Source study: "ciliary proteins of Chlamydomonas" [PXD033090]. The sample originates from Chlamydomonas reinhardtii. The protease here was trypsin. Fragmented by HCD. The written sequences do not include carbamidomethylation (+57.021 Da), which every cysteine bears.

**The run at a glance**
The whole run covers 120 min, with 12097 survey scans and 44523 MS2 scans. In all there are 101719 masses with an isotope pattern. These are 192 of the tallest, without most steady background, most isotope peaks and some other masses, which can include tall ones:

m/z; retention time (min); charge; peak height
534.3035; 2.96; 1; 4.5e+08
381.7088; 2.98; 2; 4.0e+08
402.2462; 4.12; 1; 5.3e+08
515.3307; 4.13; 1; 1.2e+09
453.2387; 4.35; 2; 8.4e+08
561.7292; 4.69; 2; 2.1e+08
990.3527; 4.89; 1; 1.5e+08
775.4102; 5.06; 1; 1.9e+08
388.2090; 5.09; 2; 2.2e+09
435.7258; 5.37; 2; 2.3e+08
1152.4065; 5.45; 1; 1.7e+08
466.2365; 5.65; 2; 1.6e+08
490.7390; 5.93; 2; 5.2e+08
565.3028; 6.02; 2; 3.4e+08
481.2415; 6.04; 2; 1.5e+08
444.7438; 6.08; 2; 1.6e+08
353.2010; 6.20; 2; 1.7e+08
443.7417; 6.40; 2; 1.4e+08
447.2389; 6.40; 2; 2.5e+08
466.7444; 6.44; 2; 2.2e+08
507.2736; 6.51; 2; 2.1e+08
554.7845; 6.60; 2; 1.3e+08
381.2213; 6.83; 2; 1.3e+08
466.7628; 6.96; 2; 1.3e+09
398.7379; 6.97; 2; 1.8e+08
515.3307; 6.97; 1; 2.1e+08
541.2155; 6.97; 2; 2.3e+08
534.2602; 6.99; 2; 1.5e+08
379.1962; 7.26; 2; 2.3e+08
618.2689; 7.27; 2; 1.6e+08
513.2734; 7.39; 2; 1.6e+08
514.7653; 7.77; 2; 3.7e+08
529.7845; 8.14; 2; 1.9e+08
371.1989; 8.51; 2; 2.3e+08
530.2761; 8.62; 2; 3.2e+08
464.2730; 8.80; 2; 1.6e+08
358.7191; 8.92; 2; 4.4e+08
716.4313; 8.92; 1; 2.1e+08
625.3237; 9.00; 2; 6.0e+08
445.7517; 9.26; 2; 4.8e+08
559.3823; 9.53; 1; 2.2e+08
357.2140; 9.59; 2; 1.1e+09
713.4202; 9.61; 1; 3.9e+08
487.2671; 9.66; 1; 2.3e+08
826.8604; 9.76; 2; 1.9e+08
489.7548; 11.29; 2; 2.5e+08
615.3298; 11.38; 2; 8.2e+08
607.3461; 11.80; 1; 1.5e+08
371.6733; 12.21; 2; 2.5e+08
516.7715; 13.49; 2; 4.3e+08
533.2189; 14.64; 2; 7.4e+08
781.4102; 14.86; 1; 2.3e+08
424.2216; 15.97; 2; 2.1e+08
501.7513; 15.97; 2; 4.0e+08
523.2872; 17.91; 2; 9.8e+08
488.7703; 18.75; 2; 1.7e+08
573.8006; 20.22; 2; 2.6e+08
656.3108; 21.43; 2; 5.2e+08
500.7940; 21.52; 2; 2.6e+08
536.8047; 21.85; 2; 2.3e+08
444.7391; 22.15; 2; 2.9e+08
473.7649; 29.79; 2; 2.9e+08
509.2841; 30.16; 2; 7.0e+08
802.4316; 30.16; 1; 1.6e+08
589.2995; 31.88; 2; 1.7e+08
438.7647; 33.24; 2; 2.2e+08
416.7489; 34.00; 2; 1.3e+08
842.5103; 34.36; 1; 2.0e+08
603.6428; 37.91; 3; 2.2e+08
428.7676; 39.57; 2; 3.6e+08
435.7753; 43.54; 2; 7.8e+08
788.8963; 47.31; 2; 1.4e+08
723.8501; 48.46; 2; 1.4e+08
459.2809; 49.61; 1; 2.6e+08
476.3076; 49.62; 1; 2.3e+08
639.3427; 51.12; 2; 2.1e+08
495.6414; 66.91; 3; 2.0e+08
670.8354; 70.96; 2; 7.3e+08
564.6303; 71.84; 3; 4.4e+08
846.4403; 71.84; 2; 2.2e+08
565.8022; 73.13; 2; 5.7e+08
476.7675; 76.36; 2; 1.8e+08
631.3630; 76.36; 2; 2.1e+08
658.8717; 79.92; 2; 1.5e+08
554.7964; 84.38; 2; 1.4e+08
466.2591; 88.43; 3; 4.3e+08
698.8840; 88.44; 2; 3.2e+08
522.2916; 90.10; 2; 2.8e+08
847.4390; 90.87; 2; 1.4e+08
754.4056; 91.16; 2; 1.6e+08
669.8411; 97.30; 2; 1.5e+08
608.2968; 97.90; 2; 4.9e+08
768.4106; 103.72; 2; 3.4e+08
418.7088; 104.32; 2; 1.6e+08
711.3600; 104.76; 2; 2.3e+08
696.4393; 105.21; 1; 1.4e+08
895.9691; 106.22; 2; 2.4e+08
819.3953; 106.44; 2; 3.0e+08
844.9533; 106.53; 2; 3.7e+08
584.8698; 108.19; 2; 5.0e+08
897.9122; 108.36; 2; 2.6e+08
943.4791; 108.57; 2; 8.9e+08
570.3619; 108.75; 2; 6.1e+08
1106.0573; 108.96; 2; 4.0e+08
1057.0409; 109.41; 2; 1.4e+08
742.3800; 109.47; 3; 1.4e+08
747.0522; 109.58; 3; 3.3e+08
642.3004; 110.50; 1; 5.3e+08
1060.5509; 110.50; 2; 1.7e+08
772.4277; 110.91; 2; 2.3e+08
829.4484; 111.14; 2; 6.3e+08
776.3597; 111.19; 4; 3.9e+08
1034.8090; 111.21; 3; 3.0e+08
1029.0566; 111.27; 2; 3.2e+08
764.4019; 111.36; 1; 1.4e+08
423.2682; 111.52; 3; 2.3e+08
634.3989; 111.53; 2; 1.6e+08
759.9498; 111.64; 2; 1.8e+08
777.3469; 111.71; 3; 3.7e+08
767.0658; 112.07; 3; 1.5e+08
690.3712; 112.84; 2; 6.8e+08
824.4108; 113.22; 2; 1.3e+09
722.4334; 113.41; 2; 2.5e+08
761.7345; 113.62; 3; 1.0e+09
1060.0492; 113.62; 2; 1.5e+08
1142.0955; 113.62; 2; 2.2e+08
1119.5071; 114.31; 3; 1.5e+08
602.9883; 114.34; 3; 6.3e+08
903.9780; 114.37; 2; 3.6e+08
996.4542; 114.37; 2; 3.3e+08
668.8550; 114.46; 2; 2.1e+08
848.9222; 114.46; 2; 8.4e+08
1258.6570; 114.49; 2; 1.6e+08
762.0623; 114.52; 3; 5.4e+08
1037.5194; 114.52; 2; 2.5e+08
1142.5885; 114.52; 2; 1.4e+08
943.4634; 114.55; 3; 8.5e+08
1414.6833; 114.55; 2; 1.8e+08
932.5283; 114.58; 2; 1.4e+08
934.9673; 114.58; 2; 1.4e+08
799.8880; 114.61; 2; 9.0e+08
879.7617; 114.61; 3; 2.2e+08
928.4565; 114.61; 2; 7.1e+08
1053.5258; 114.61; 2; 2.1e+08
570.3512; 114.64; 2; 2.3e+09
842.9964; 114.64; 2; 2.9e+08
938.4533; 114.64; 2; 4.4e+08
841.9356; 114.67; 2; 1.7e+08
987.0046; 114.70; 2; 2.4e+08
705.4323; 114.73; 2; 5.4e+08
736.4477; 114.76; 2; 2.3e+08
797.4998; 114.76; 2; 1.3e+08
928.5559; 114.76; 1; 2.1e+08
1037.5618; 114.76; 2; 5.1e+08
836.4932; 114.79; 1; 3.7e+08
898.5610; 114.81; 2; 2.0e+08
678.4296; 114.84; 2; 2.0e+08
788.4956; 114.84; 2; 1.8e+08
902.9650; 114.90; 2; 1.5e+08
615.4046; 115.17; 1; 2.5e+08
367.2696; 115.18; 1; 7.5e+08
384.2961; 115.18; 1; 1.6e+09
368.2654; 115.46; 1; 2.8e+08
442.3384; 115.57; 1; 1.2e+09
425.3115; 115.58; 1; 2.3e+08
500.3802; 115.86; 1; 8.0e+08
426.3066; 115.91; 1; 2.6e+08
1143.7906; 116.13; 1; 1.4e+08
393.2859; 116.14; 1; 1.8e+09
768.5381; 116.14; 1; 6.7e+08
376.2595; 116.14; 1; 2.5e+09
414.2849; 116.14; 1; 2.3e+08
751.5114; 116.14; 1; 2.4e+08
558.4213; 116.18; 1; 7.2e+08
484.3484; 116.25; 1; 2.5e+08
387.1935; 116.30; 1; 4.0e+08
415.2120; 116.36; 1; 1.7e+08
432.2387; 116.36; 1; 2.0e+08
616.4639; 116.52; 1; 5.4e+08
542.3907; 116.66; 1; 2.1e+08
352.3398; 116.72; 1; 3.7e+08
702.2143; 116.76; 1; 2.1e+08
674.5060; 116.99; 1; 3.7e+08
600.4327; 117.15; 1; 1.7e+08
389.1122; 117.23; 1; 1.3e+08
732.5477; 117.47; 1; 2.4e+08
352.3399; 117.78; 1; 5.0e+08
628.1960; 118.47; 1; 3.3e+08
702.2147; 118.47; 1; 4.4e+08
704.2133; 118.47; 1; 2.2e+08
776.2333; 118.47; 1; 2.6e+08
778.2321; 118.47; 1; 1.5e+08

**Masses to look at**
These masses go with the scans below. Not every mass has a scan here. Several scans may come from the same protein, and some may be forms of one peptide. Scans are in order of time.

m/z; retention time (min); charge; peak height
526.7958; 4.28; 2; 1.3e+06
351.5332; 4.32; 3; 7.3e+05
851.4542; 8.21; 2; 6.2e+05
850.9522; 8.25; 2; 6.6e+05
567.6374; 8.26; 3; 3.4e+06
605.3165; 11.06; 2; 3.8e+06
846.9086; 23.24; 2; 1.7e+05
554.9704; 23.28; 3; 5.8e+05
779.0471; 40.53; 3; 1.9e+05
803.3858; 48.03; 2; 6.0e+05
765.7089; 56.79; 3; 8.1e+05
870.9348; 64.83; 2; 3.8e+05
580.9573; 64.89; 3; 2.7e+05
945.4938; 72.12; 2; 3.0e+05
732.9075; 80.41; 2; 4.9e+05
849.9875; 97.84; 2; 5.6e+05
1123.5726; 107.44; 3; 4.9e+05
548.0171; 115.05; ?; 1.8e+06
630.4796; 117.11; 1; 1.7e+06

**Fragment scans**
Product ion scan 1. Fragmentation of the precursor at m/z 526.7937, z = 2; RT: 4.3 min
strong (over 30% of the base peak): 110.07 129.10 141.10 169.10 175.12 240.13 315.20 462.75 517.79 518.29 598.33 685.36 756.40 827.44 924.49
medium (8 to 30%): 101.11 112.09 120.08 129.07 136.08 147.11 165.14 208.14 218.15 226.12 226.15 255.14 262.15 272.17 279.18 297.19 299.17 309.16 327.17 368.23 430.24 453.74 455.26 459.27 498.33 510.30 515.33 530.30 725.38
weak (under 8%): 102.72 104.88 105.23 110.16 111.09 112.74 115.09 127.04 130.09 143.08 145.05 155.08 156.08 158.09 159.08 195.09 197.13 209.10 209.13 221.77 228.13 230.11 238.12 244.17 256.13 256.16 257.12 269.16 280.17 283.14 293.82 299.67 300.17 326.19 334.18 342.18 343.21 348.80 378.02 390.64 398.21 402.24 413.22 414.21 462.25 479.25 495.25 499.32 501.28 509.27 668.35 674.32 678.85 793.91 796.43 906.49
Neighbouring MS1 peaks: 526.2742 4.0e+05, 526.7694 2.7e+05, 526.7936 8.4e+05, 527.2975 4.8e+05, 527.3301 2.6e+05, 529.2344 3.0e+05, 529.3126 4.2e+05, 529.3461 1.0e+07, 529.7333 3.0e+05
Best hit: KPAASPAPASR (probable, 90%)
Marked peaks: 175.12: y1+ | 262.15: y2+ | 430.24: y4+ | 501.28: y5+ | 598.33: y6+ | 299.67: y6++ | 685.36: y7+ | 756.40: y8+ | 827.44: y9+ | 924.49: y10+ | 462.75: y10++ | 226.15: b2+ | 297.19: b3+ | 368.23: b4+ | 455.26: b5+ | 228.13: b5++ | 158.09: y1-NH3+ | 413.22: y4-NH3+ | 334.18: y7-H2O++ | 906.49: y10-H2O+ | 453.74: y10-H2O++ | 208.14: b2-H2O+ | 209.13: b2-NH3+ | 279.18: b3-H2O+ | 280.17: b3-NH3+ | 101.11: a1+ | 517.79: precursor-H2O++ | 518.29: precursor-NH3++ | 115.09: AA-CO internal | 141.10: PA-CO internal | 143.08: AA internal | 159.08: AS internal | 169.10: PA internal | 230.11: AAS internal | 238.12: ASP-H2O internal | 240.13: PAA internal | 256.13: ASP internal | 327.17: PAAS internal | 495.25: PAASPA internal | 112.09: immonium R-NH3

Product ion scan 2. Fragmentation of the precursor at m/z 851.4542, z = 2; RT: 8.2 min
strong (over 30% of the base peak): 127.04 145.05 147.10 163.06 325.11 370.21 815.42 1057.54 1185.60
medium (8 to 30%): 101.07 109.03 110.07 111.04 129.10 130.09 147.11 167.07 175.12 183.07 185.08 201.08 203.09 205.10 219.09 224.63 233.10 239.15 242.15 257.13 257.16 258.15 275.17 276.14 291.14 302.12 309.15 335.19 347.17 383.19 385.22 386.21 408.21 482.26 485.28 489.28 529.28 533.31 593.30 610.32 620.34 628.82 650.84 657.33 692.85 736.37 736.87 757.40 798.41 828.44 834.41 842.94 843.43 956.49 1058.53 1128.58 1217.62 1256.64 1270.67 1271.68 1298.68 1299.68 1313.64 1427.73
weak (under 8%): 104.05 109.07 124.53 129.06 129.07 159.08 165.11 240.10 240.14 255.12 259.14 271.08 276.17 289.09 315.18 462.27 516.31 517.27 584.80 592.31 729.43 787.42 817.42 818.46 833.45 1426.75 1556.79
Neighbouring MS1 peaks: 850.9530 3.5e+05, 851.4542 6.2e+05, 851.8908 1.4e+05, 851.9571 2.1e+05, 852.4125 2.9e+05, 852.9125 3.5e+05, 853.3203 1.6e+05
Best hit: VTQRPSETSAQLQQK with an M+1 precursor (confident, 99%)
Marked peaks: 147.11: y1+ | 275.17: y2+ | 516.31: y4+ | 485.28: b4+ | 798.41: b7+ | 1057.54: b10+ | 529.28: b10++ | 1185.60: b11+ | 593.30: b11++ | 1298.68: b12+ | 1426.75: b13+ | 129.10: y1-H2O+ | 130.09: y1-NH3+ | 257.16: y2-H2O+ | 258.15: y2-NH3+ | 385.22: y3-H2O+ | 386.21: y3-NH3+ | 584.80: b11-NH3++ | 101.07: immonium Q | 1299.68: b12+ isotope

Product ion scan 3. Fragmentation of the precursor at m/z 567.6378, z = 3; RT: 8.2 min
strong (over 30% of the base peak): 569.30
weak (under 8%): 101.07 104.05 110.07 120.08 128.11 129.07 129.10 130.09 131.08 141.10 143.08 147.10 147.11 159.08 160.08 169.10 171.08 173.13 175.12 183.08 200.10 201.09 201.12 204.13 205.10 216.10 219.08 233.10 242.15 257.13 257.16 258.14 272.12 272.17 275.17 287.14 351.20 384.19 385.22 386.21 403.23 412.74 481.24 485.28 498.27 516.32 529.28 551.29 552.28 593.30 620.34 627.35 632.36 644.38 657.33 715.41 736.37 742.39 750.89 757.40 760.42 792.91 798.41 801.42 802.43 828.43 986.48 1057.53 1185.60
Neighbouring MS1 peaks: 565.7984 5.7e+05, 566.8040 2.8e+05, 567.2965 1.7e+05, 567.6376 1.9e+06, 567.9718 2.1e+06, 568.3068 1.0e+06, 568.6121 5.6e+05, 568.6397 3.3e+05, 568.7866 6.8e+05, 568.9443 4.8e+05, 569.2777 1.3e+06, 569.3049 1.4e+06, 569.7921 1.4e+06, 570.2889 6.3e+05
Best hit: VTQRPSETSAQLQQK (confident, 99%)
Marked peaks: 147.11: y1+ | 275.17: y2+ | 403.23: y3+ | 516.32: y4+ | 644.38: y5+ | 715.41: y6+ | 802.43: y7+ | 750.89: y13++ | 801.42: y14++ | 201.12: b2+ | 485.28: b4+ | 798.41: b7+ | 986.48: b9+ | 1057.53: b10+ | 529.28: b10++ | 1185.60: b11+ | 593.30: b11++ | 129.10: y1-H2O+ | 130.09: y1-NH3+ | 257.16: y2-H2O+ | 258.14: y2-NH3+ | 385.22: y3-H2O+ | 386.21: y3-NH3+ | 627.35: y5-NH3+ | 742.39: y13-NH3++ | 792.91: y14-NH3++ | 173.13: a2+ | 287.14: SAQ internal | 498.27: QLQQ internal | 101.07: immonium Q

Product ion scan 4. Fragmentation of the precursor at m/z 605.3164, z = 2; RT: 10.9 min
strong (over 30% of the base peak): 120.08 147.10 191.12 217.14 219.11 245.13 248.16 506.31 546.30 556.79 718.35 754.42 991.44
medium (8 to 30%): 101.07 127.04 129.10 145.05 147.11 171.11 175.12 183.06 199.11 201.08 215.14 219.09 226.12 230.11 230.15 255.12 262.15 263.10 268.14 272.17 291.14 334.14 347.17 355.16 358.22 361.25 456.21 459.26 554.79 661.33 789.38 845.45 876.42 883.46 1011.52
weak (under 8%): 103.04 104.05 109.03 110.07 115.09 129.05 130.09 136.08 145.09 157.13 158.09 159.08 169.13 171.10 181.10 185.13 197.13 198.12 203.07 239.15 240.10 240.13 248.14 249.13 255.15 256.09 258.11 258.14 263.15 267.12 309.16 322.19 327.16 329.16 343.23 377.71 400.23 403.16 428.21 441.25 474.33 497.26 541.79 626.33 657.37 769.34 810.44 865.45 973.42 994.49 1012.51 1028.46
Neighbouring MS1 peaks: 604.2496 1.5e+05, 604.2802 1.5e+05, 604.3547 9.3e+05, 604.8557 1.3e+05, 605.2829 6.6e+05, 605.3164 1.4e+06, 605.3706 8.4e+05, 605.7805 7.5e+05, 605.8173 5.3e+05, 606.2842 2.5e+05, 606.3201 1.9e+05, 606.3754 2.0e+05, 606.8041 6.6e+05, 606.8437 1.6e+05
Best hit: TPQEPVSAQPR (confident, 99%)
Marked peaks: 175.12: y1+ | 272.17: y2+ | 400.23: y3+ | 657.37: y6+ | 754.42: y7+ | 377.71: y7++ | 883.46: y8+ | 1011.52: y9+ | 554.79: y10++ | 199.11: b2+ | 327.16: b3+ | 456.21: b4+ | 158.09: y1-NH3+ | 255.15: y2-NH3+ | 865.45: y8-H2O+ | 994.49: y9-NH3+ | 497.26: y9-H2O++ | 181.10: b2-H2O+ | 309.16: b3-H2O+ | 171.11: a2+ | 428.21: a4+ | 101.07: immonium Q

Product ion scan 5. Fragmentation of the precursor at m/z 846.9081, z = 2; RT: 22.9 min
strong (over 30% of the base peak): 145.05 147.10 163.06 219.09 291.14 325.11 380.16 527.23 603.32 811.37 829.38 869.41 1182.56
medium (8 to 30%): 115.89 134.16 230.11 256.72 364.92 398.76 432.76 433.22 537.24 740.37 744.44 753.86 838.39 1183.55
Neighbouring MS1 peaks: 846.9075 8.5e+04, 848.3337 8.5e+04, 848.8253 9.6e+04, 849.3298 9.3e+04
Best hit: EGPGGLGQGAEHGIGSGGR (probable, 90%)
Marked peaks: 433.22: y5+ | 603.32: y7+ | 740.37: y8+ | 869.41: y9+ | 1182.56: y13+ | 753.86: y17++ | 380.16: b5-H2O+ | 537.24: b12-NH3++ | 838.39: precursor-NH3++

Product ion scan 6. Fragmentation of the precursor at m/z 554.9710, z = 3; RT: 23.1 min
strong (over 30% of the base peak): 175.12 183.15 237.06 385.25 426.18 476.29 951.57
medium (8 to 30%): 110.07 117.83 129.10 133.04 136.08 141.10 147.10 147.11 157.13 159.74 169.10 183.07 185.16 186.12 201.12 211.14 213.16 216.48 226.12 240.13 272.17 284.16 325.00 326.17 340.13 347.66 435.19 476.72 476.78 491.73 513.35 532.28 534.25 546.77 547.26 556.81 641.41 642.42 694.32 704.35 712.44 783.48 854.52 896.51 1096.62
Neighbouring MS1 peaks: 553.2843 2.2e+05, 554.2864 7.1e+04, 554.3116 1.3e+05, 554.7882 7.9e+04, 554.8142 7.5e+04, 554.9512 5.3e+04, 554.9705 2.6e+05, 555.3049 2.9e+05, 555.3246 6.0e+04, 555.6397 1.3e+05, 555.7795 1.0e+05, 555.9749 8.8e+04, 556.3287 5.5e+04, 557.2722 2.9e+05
Best hit: PLDGGGAGSPAAAQKPLR (confident, 99%)
Marked peaks: 175.12: y1+ | 385.25: y3+ | 513.35: y4+ | 641.41: y5+ | 712.44: y6+ | 783.48: y7+ | 854.52: y8+ | 951.57: y9+ | 476.29: y9++ | 211.14: b2+ | 326.17: b3+ | 694.32: b9-H2O+ | 183.15: a2+ | 240.13: PAA internal

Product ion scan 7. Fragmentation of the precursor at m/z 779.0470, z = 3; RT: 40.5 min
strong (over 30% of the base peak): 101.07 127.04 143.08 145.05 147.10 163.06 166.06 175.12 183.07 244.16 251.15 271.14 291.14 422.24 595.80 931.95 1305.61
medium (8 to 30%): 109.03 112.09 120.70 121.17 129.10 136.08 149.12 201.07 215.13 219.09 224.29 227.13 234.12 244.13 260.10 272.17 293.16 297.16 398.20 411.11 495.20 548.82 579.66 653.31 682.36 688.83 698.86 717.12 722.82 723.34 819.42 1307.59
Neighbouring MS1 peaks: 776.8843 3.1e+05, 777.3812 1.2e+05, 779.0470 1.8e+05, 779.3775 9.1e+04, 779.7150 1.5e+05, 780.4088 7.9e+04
Best hit: AAQMAATTAAAAN[Deamidated]GGSAVHHDAALR (probable, 90%)
Marked peaks: 175.12: y1+ | 682.36: y6+ | 819.42: y7+ | 595.80: y12++ | 1305.61: y13+ | 653.31: y13++ | 688.83: y14++ | 931.95: y20++ | 143.08: b2+ | 271.14: b3+ | 244.13: AAT internal | 101.07: immonium Q | 112.09: immonium R-NH3

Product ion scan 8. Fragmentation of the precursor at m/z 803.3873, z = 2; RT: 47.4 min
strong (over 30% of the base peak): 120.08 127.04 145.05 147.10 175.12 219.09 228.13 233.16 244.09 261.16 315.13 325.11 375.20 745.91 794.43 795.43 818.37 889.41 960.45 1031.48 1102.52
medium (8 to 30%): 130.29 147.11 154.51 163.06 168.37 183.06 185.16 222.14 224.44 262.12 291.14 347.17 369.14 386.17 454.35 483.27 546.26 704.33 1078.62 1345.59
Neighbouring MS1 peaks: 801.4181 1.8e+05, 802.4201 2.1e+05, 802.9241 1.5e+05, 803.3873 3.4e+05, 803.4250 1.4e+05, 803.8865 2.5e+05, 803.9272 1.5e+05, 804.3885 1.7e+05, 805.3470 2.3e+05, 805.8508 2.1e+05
Best hit: LFNEAAAANSAAGAGDR (confident, 99%)
Marked peaks: 175.12: y1+ | 347.17: y3+ | 546.26: y6+ | 704.33: y8+ | 818.37: y9+ | 889.41: y10+ | 960.45: y11+ | 1031.48: y12+ | 1102.52: y13+ | 1345.59: y15+ | 261.16: b2+ | 375.20: b3+ | 233.16: a2+ | 244.09: NE internal | 262.12: FN internal | 315.13: NEA internal | 120.08: immonium F

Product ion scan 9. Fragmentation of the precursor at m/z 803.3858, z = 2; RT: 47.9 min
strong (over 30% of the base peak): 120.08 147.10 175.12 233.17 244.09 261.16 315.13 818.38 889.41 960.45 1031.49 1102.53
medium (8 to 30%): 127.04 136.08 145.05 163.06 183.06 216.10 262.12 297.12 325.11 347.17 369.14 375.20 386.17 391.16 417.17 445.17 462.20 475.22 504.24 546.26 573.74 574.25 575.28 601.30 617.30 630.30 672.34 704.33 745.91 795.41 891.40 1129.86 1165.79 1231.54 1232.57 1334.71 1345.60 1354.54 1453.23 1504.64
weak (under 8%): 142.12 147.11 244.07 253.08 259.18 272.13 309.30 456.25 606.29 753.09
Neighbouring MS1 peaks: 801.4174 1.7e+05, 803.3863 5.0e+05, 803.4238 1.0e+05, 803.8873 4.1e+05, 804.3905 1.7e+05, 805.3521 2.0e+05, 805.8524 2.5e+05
Same precursor as scan 8. Shared peaks include that scan's y6+, y8+, y9+, y10+, y11+, y12+, y13+ and y15+.
Best hit: LFNEAAAANSAAGAGDR (confident, 99%)
Marked peaks: 175.12: y1+ | 347.17: y3+ | 475.22: y5+ | 546.26: y6+ | 617.30: y7+ | 704.33: y8+ | 818.38: y9+ | 889.41: y10+ | 960.45: y11+ | 1031.49: y12+ | 1102.53: y13+ | 1345.60: y15+ | 261.16: b2+ | 375.20: b3+ | 504.24: b4+ | 575.28: b5+ | 272.13: y2-H2O+ | 233.17: a2+ | 216.10: NE-CO internal | 244.09: NE internal | 262.12: FN internal | 297.12: NEA-H2O internal | 315.13: NEA internal | 386.17: NEAA internal | 391.16: FNE internal | 462.20: FNEA internal | 120.08: immonium F

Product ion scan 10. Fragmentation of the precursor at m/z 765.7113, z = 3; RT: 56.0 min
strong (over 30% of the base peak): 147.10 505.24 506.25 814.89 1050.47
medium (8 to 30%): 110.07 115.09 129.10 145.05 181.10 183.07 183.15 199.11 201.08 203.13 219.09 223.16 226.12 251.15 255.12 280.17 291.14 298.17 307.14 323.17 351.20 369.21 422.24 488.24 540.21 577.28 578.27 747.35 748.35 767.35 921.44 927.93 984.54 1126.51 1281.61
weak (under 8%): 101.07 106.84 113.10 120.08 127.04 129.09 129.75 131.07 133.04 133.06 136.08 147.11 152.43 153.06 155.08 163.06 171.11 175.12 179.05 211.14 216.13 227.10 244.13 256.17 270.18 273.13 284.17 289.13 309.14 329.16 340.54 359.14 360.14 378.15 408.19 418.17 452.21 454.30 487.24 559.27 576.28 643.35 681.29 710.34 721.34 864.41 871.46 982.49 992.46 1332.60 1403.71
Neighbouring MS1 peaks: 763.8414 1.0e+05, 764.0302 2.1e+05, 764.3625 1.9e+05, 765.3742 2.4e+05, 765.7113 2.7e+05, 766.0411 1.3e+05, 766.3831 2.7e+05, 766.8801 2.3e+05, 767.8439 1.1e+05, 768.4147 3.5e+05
Best hit: AAPTVPEPGAAGGPEAGPGPEAEHK with an M+1 precursor (probable, 90%)
Marked peaks: 147.11: y1+ | 284.17: y2+ | 307.14: y5++ | 710.34: y6+ | 767.35: y7+ | 864.41: y8+ | 921.44: y9+ | 992.46: y10+ | 1332.60: y14+ | 814.89: y18++ | 927.93: y20++ | 129.10: y1-H2O+ | 452.21: y9-H2O++ | 488.24: y10-NH3++ | 323.17: b4-H2O+ | 422.24: b5-H2O+ | 115.09: a2+ | 110.07: immonium H

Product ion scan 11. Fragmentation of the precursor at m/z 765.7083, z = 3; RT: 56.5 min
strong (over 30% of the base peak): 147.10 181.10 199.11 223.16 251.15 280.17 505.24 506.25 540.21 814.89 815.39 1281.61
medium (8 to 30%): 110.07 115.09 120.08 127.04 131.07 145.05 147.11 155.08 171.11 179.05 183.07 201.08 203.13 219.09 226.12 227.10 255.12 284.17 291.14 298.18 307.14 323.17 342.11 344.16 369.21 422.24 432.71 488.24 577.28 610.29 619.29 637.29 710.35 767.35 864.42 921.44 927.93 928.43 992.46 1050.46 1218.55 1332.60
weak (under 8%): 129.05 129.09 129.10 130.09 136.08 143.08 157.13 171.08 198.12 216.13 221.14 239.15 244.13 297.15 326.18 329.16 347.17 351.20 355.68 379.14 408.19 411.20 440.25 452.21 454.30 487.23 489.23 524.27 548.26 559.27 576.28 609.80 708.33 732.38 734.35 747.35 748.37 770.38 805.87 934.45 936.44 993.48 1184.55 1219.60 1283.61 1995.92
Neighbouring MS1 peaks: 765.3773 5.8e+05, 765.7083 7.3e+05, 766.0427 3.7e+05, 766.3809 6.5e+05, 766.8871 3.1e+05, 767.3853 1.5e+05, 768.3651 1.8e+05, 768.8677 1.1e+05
Best hit: AAPTVPEPGAAGGPEAGPGPEAEHK with an M+1 precursor (probable, 85%)
Marked peaks: 147.11: y1+ | 284.17: y2+ | 710.35: y6+ | 355.68: y6++ | 864.42: y8+ | 432.71: y8++ | 921.44: y9+ | 992.46: y10+ | 1218.55: y12+ | 609.80: y12++ | 1332.60: y14+ | 814.89: y18++ | 927.93: y20++ | 143.08: b2+ | 440.25: b5+ | 129.10: y1-H2O+ | 130.09: y1-NH3+ | 347.17: y6-NH3++ | 488.24: y10-NH3++ | 805.87: y18-H2O++ | 323.17: b4-H2O+ | 422.24: b5-H2O+ | 115.09: a2+ | 226.12: PGA internal | 280.17: PTV-H2O internal | 297.15: PGAA internal | 298.18: PTV internal | 369.21: APTV internal | 411.20: PGAAGG internal | 524.27: PTVPE internal | 110.07: immonium H | 815.39: y18++ isotope | 928.43: y20++ isotope

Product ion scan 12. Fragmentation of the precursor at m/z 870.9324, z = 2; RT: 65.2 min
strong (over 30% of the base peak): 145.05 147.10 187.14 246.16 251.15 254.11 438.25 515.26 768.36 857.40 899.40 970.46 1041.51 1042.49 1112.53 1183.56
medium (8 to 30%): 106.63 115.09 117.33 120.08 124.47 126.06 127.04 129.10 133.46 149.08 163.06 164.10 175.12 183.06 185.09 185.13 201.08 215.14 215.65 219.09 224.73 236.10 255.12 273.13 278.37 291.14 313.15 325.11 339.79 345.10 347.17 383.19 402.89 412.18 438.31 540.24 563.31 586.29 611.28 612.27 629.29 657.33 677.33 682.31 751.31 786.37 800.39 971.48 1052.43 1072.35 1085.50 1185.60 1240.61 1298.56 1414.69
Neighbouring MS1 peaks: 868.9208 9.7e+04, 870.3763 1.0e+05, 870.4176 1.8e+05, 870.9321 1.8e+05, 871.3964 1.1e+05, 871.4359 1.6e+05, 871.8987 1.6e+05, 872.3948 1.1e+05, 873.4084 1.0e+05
Best hit: AAPSSSGAAALAEAAGPDAR (confident, 99%)
Marked peaks: 175.12: y1+ | 246.16: y2+ | 515.26: y5+ | 586.29: y6+ | 657.33: y7+ | 786.37: y8+ | 857.40: y9+ | 1240.61: y14+ | 1414.69: y16+ | 629.29: b8+ | 768.36: y8-H2O+ | 540.24: b7-H2O+ | 611.28: b8-H2O+ | 682.31: b9-H2O+ | 115.09: a2+

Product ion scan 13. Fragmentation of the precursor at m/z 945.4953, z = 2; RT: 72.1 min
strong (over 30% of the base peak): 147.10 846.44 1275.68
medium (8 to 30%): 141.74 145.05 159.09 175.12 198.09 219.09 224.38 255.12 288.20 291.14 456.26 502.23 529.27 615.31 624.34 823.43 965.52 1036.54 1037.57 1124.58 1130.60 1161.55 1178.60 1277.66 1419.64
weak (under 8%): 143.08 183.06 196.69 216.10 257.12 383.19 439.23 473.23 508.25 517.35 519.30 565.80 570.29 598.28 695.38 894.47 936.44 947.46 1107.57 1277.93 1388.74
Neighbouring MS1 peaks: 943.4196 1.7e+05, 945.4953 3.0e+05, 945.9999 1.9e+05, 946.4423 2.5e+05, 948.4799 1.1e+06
Best hit: AASSANLPAAAAAGAAPAPPSR (confident, 99%)
Marked peaks: 175.12: y1+ | 456.26: y4+ | 624.34: y6+ | 695.38: y7+ | 823.43: y9+ | 894.47: y10+ | 965.52: y11+ | 1036.54: y12+ | 1107.57: y13+ | 1275.68: y15+ | 143.08: b2+ | 502.23: b6+ | 615.31: b7+ | 1124.58: b14+ | 439.23: y4-NH3+ | 598.28: b7-NH3+ | 1178.60: b15-NH3+

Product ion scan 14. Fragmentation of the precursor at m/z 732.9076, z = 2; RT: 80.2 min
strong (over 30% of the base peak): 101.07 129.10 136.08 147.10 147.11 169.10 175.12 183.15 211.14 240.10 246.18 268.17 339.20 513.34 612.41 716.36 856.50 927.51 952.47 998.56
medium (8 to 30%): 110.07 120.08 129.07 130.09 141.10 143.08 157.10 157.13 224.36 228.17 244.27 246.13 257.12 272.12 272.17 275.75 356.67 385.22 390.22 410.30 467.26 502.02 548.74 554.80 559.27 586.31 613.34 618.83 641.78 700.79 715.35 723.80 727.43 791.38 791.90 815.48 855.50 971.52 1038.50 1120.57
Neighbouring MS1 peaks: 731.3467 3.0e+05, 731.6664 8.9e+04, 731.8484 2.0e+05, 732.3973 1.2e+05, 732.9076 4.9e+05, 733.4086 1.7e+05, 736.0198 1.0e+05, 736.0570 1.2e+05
Best hit: PLQQAAEDVPAVVK (confident, 99%)
Marked peaks: 147.11: y1+ | 246.18: y2+ | 513.34: y5+ | 612.41: y6+ | 727.43: y7+ | 927.51: y9+ | 998.56: y10+ | 211.14: b2+ | 339.20: b3+ | 467.26: b4+ | 952.47: b9+ | 1120.57: b11+ | 129.10: y1-H2O+ | 130.09: y1-NH3+ | 228.17: y2-H2O+ | 554.80: y11-H2O++ | 618.83: y12-H2O++ | 183.15: a2+ | 268.17: VPA internal | 272.12: AAE internal | 101.07: immonium Q

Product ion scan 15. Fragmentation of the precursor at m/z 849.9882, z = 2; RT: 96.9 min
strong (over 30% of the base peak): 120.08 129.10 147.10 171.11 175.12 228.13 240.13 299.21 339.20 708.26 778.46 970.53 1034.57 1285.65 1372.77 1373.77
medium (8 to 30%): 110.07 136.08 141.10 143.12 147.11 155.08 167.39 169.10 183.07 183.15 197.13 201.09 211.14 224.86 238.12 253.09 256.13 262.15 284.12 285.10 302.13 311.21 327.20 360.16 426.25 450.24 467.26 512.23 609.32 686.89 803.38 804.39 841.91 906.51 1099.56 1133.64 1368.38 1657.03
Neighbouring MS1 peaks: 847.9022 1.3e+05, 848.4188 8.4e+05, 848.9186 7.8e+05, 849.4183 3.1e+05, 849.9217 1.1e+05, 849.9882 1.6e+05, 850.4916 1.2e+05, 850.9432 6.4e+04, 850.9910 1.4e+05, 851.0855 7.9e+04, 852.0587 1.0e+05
Best hit: VAGVPAAVQQPALAPGPR (confident, 99%)
Marked peaks: 175.12: y1+ | 426.25: y4+ | 778.46: y8+ | 906.51: y9+ | 1034.57: y10+ | 1133.64: y11+ | 1372.77: y14+ | 686.89: y14++ | 171.11: b2+ | 228.13: b3+ | 327.20: b4+ | 143.12: a2+ | 299.21: a4+ | 240.13: PAA internal | 339.20: VPAA internal | 467.26: PAAVQ internal | 1373.77: y14+ isotope

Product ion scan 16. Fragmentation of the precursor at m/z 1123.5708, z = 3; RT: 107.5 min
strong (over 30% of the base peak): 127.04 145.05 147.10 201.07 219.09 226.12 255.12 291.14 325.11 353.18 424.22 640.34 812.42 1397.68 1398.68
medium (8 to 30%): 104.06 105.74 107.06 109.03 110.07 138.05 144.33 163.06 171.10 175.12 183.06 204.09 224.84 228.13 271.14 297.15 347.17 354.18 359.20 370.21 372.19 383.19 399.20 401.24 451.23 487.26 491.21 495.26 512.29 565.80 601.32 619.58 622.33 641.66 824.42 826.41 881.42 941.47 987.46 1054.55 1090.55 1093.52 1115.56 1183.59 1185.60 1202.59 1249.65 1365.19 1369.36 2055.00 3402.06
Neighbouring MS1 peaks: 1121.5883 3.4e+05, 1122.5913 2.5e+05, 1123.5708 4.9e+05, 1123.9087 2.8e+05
Best hit: QLQAAQPQPQPQTQQAQVDVELEPEVQPSR with an M+1 precursor (probable, 85%)
Marked peaks: 175.12: y1+ | 359.20: y3+ | 487.26: y4+ | 812.42: y7+ | 941.47: y8+ | 1054.55: y9+ | 1183.59: y10+ | 1397.68: y12+ | 370.21: b3+ | 512.29: b5+ | 640.34: b6+ | 1090.55: b10+ | 171.10: y3-H2O++ | 353.18: b3-NH3+ | 424.22: b4-NH3+ | 495.26: b5-NH3+ | 622.33: b6-H2O+ | 271.14: QAA internal | 297.15: AQP internal | 354.18: QPQ internal | 399.20: QAAQ internal | 451.23: QPQP internal | 1398.68: y12+ isotope

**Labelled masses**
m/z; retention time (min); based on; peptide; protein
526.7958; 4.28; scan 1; KPAASPAPASR; Uncharacterized protein (A0A2K3CQR7)
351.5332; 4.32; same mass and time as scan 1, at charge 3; KPAASPAPASR; Uncharacterized protein (A0A2K3CQR7)
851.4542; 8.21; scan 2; VTQRPSETSAQLQQK with an M+1 precursor; Uncharacterized protein (A0A2K3CQR7)
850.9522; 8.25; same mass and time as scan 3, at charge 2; VTQRPSETSAQLQQK; Uncharacterized protein (A0A2K3CQR7)
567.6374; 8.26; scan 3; VTQRPSETSAQLQQK; Uncharacterized protein (A0A2K3CQR7)
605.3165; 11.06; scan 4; TPQEPVSAQPR; Uncharacterized protein (A0A2K3CQR7)
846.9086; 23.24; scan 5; EGPGGLGQGAEHGIGSGGR; Uncharacterized protein (A0A2K3CQR7)
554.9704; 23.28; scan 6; PLDGGGAGSPAAAQKPLR; Uncharacterized protein (A0A2K3CQR7)
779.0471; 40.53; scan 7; AAQMAATTAAAAN[Deamidated]GGSAVHHDAALR; Uncharacterized protein (A0A2K3CQR7)
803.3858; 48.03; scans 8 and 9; LFNEAAAANSAAGAGDR; Uncharacterized protein (A0A2K3CQR7)
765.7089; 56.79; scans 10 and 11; AAPTVPEPGAAGGPEAGPGPEAEHK with an M+1 precursor; Uncharacterized protein (A0A2K3CQR7)
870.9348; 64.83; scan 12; AAPSSSGAAALAEAAGPDAR; Uncharacterized protein (A0A2K3CQR7)
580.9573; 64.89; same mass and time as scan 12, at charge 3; AAPSSSGAAALAEAAGPDAR; Uncharacterized protein (A0A2K3CQR7)
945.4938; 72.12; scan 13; AASSANLPAAAAAGAAPAPPSR; Uncharacterized protein (A0A2K3CQR7)
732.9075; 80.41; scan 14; PLQQAAEDVPAVVK; Uncharacterized protein (A0A2K3CQR7)
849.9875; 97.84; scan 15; VAGVPAAVQQPALAPGPR; Uncharacterized protein (A0A2K3CQR7)
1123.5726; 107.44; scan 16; QLQAAQPQPQPQTQQAQVDVELEPEVQPSR with an M+1 precursor; Uncharacterized protein (A0A2K3CQR7)
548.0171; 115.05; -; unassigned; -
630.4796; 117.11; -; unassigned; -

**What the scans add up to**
- Scans 1, 2, 3, 4, 5, 6, 7, 8, 9, 10, 11, 12, 13, 14, 15 and 16: 13 peptides of Uncharacterized protein (CHLRE_17g727550v5, A0A2K3CQR7). These scans cover residues 34-51, 286-307, 407-431, 516-535, 553-566, 818-847, 1291-1301, 1347-1364, 1409-1423, 1464-1474, 1634-1650, 1688-1706 and 1747-1771 of its 1905 residues.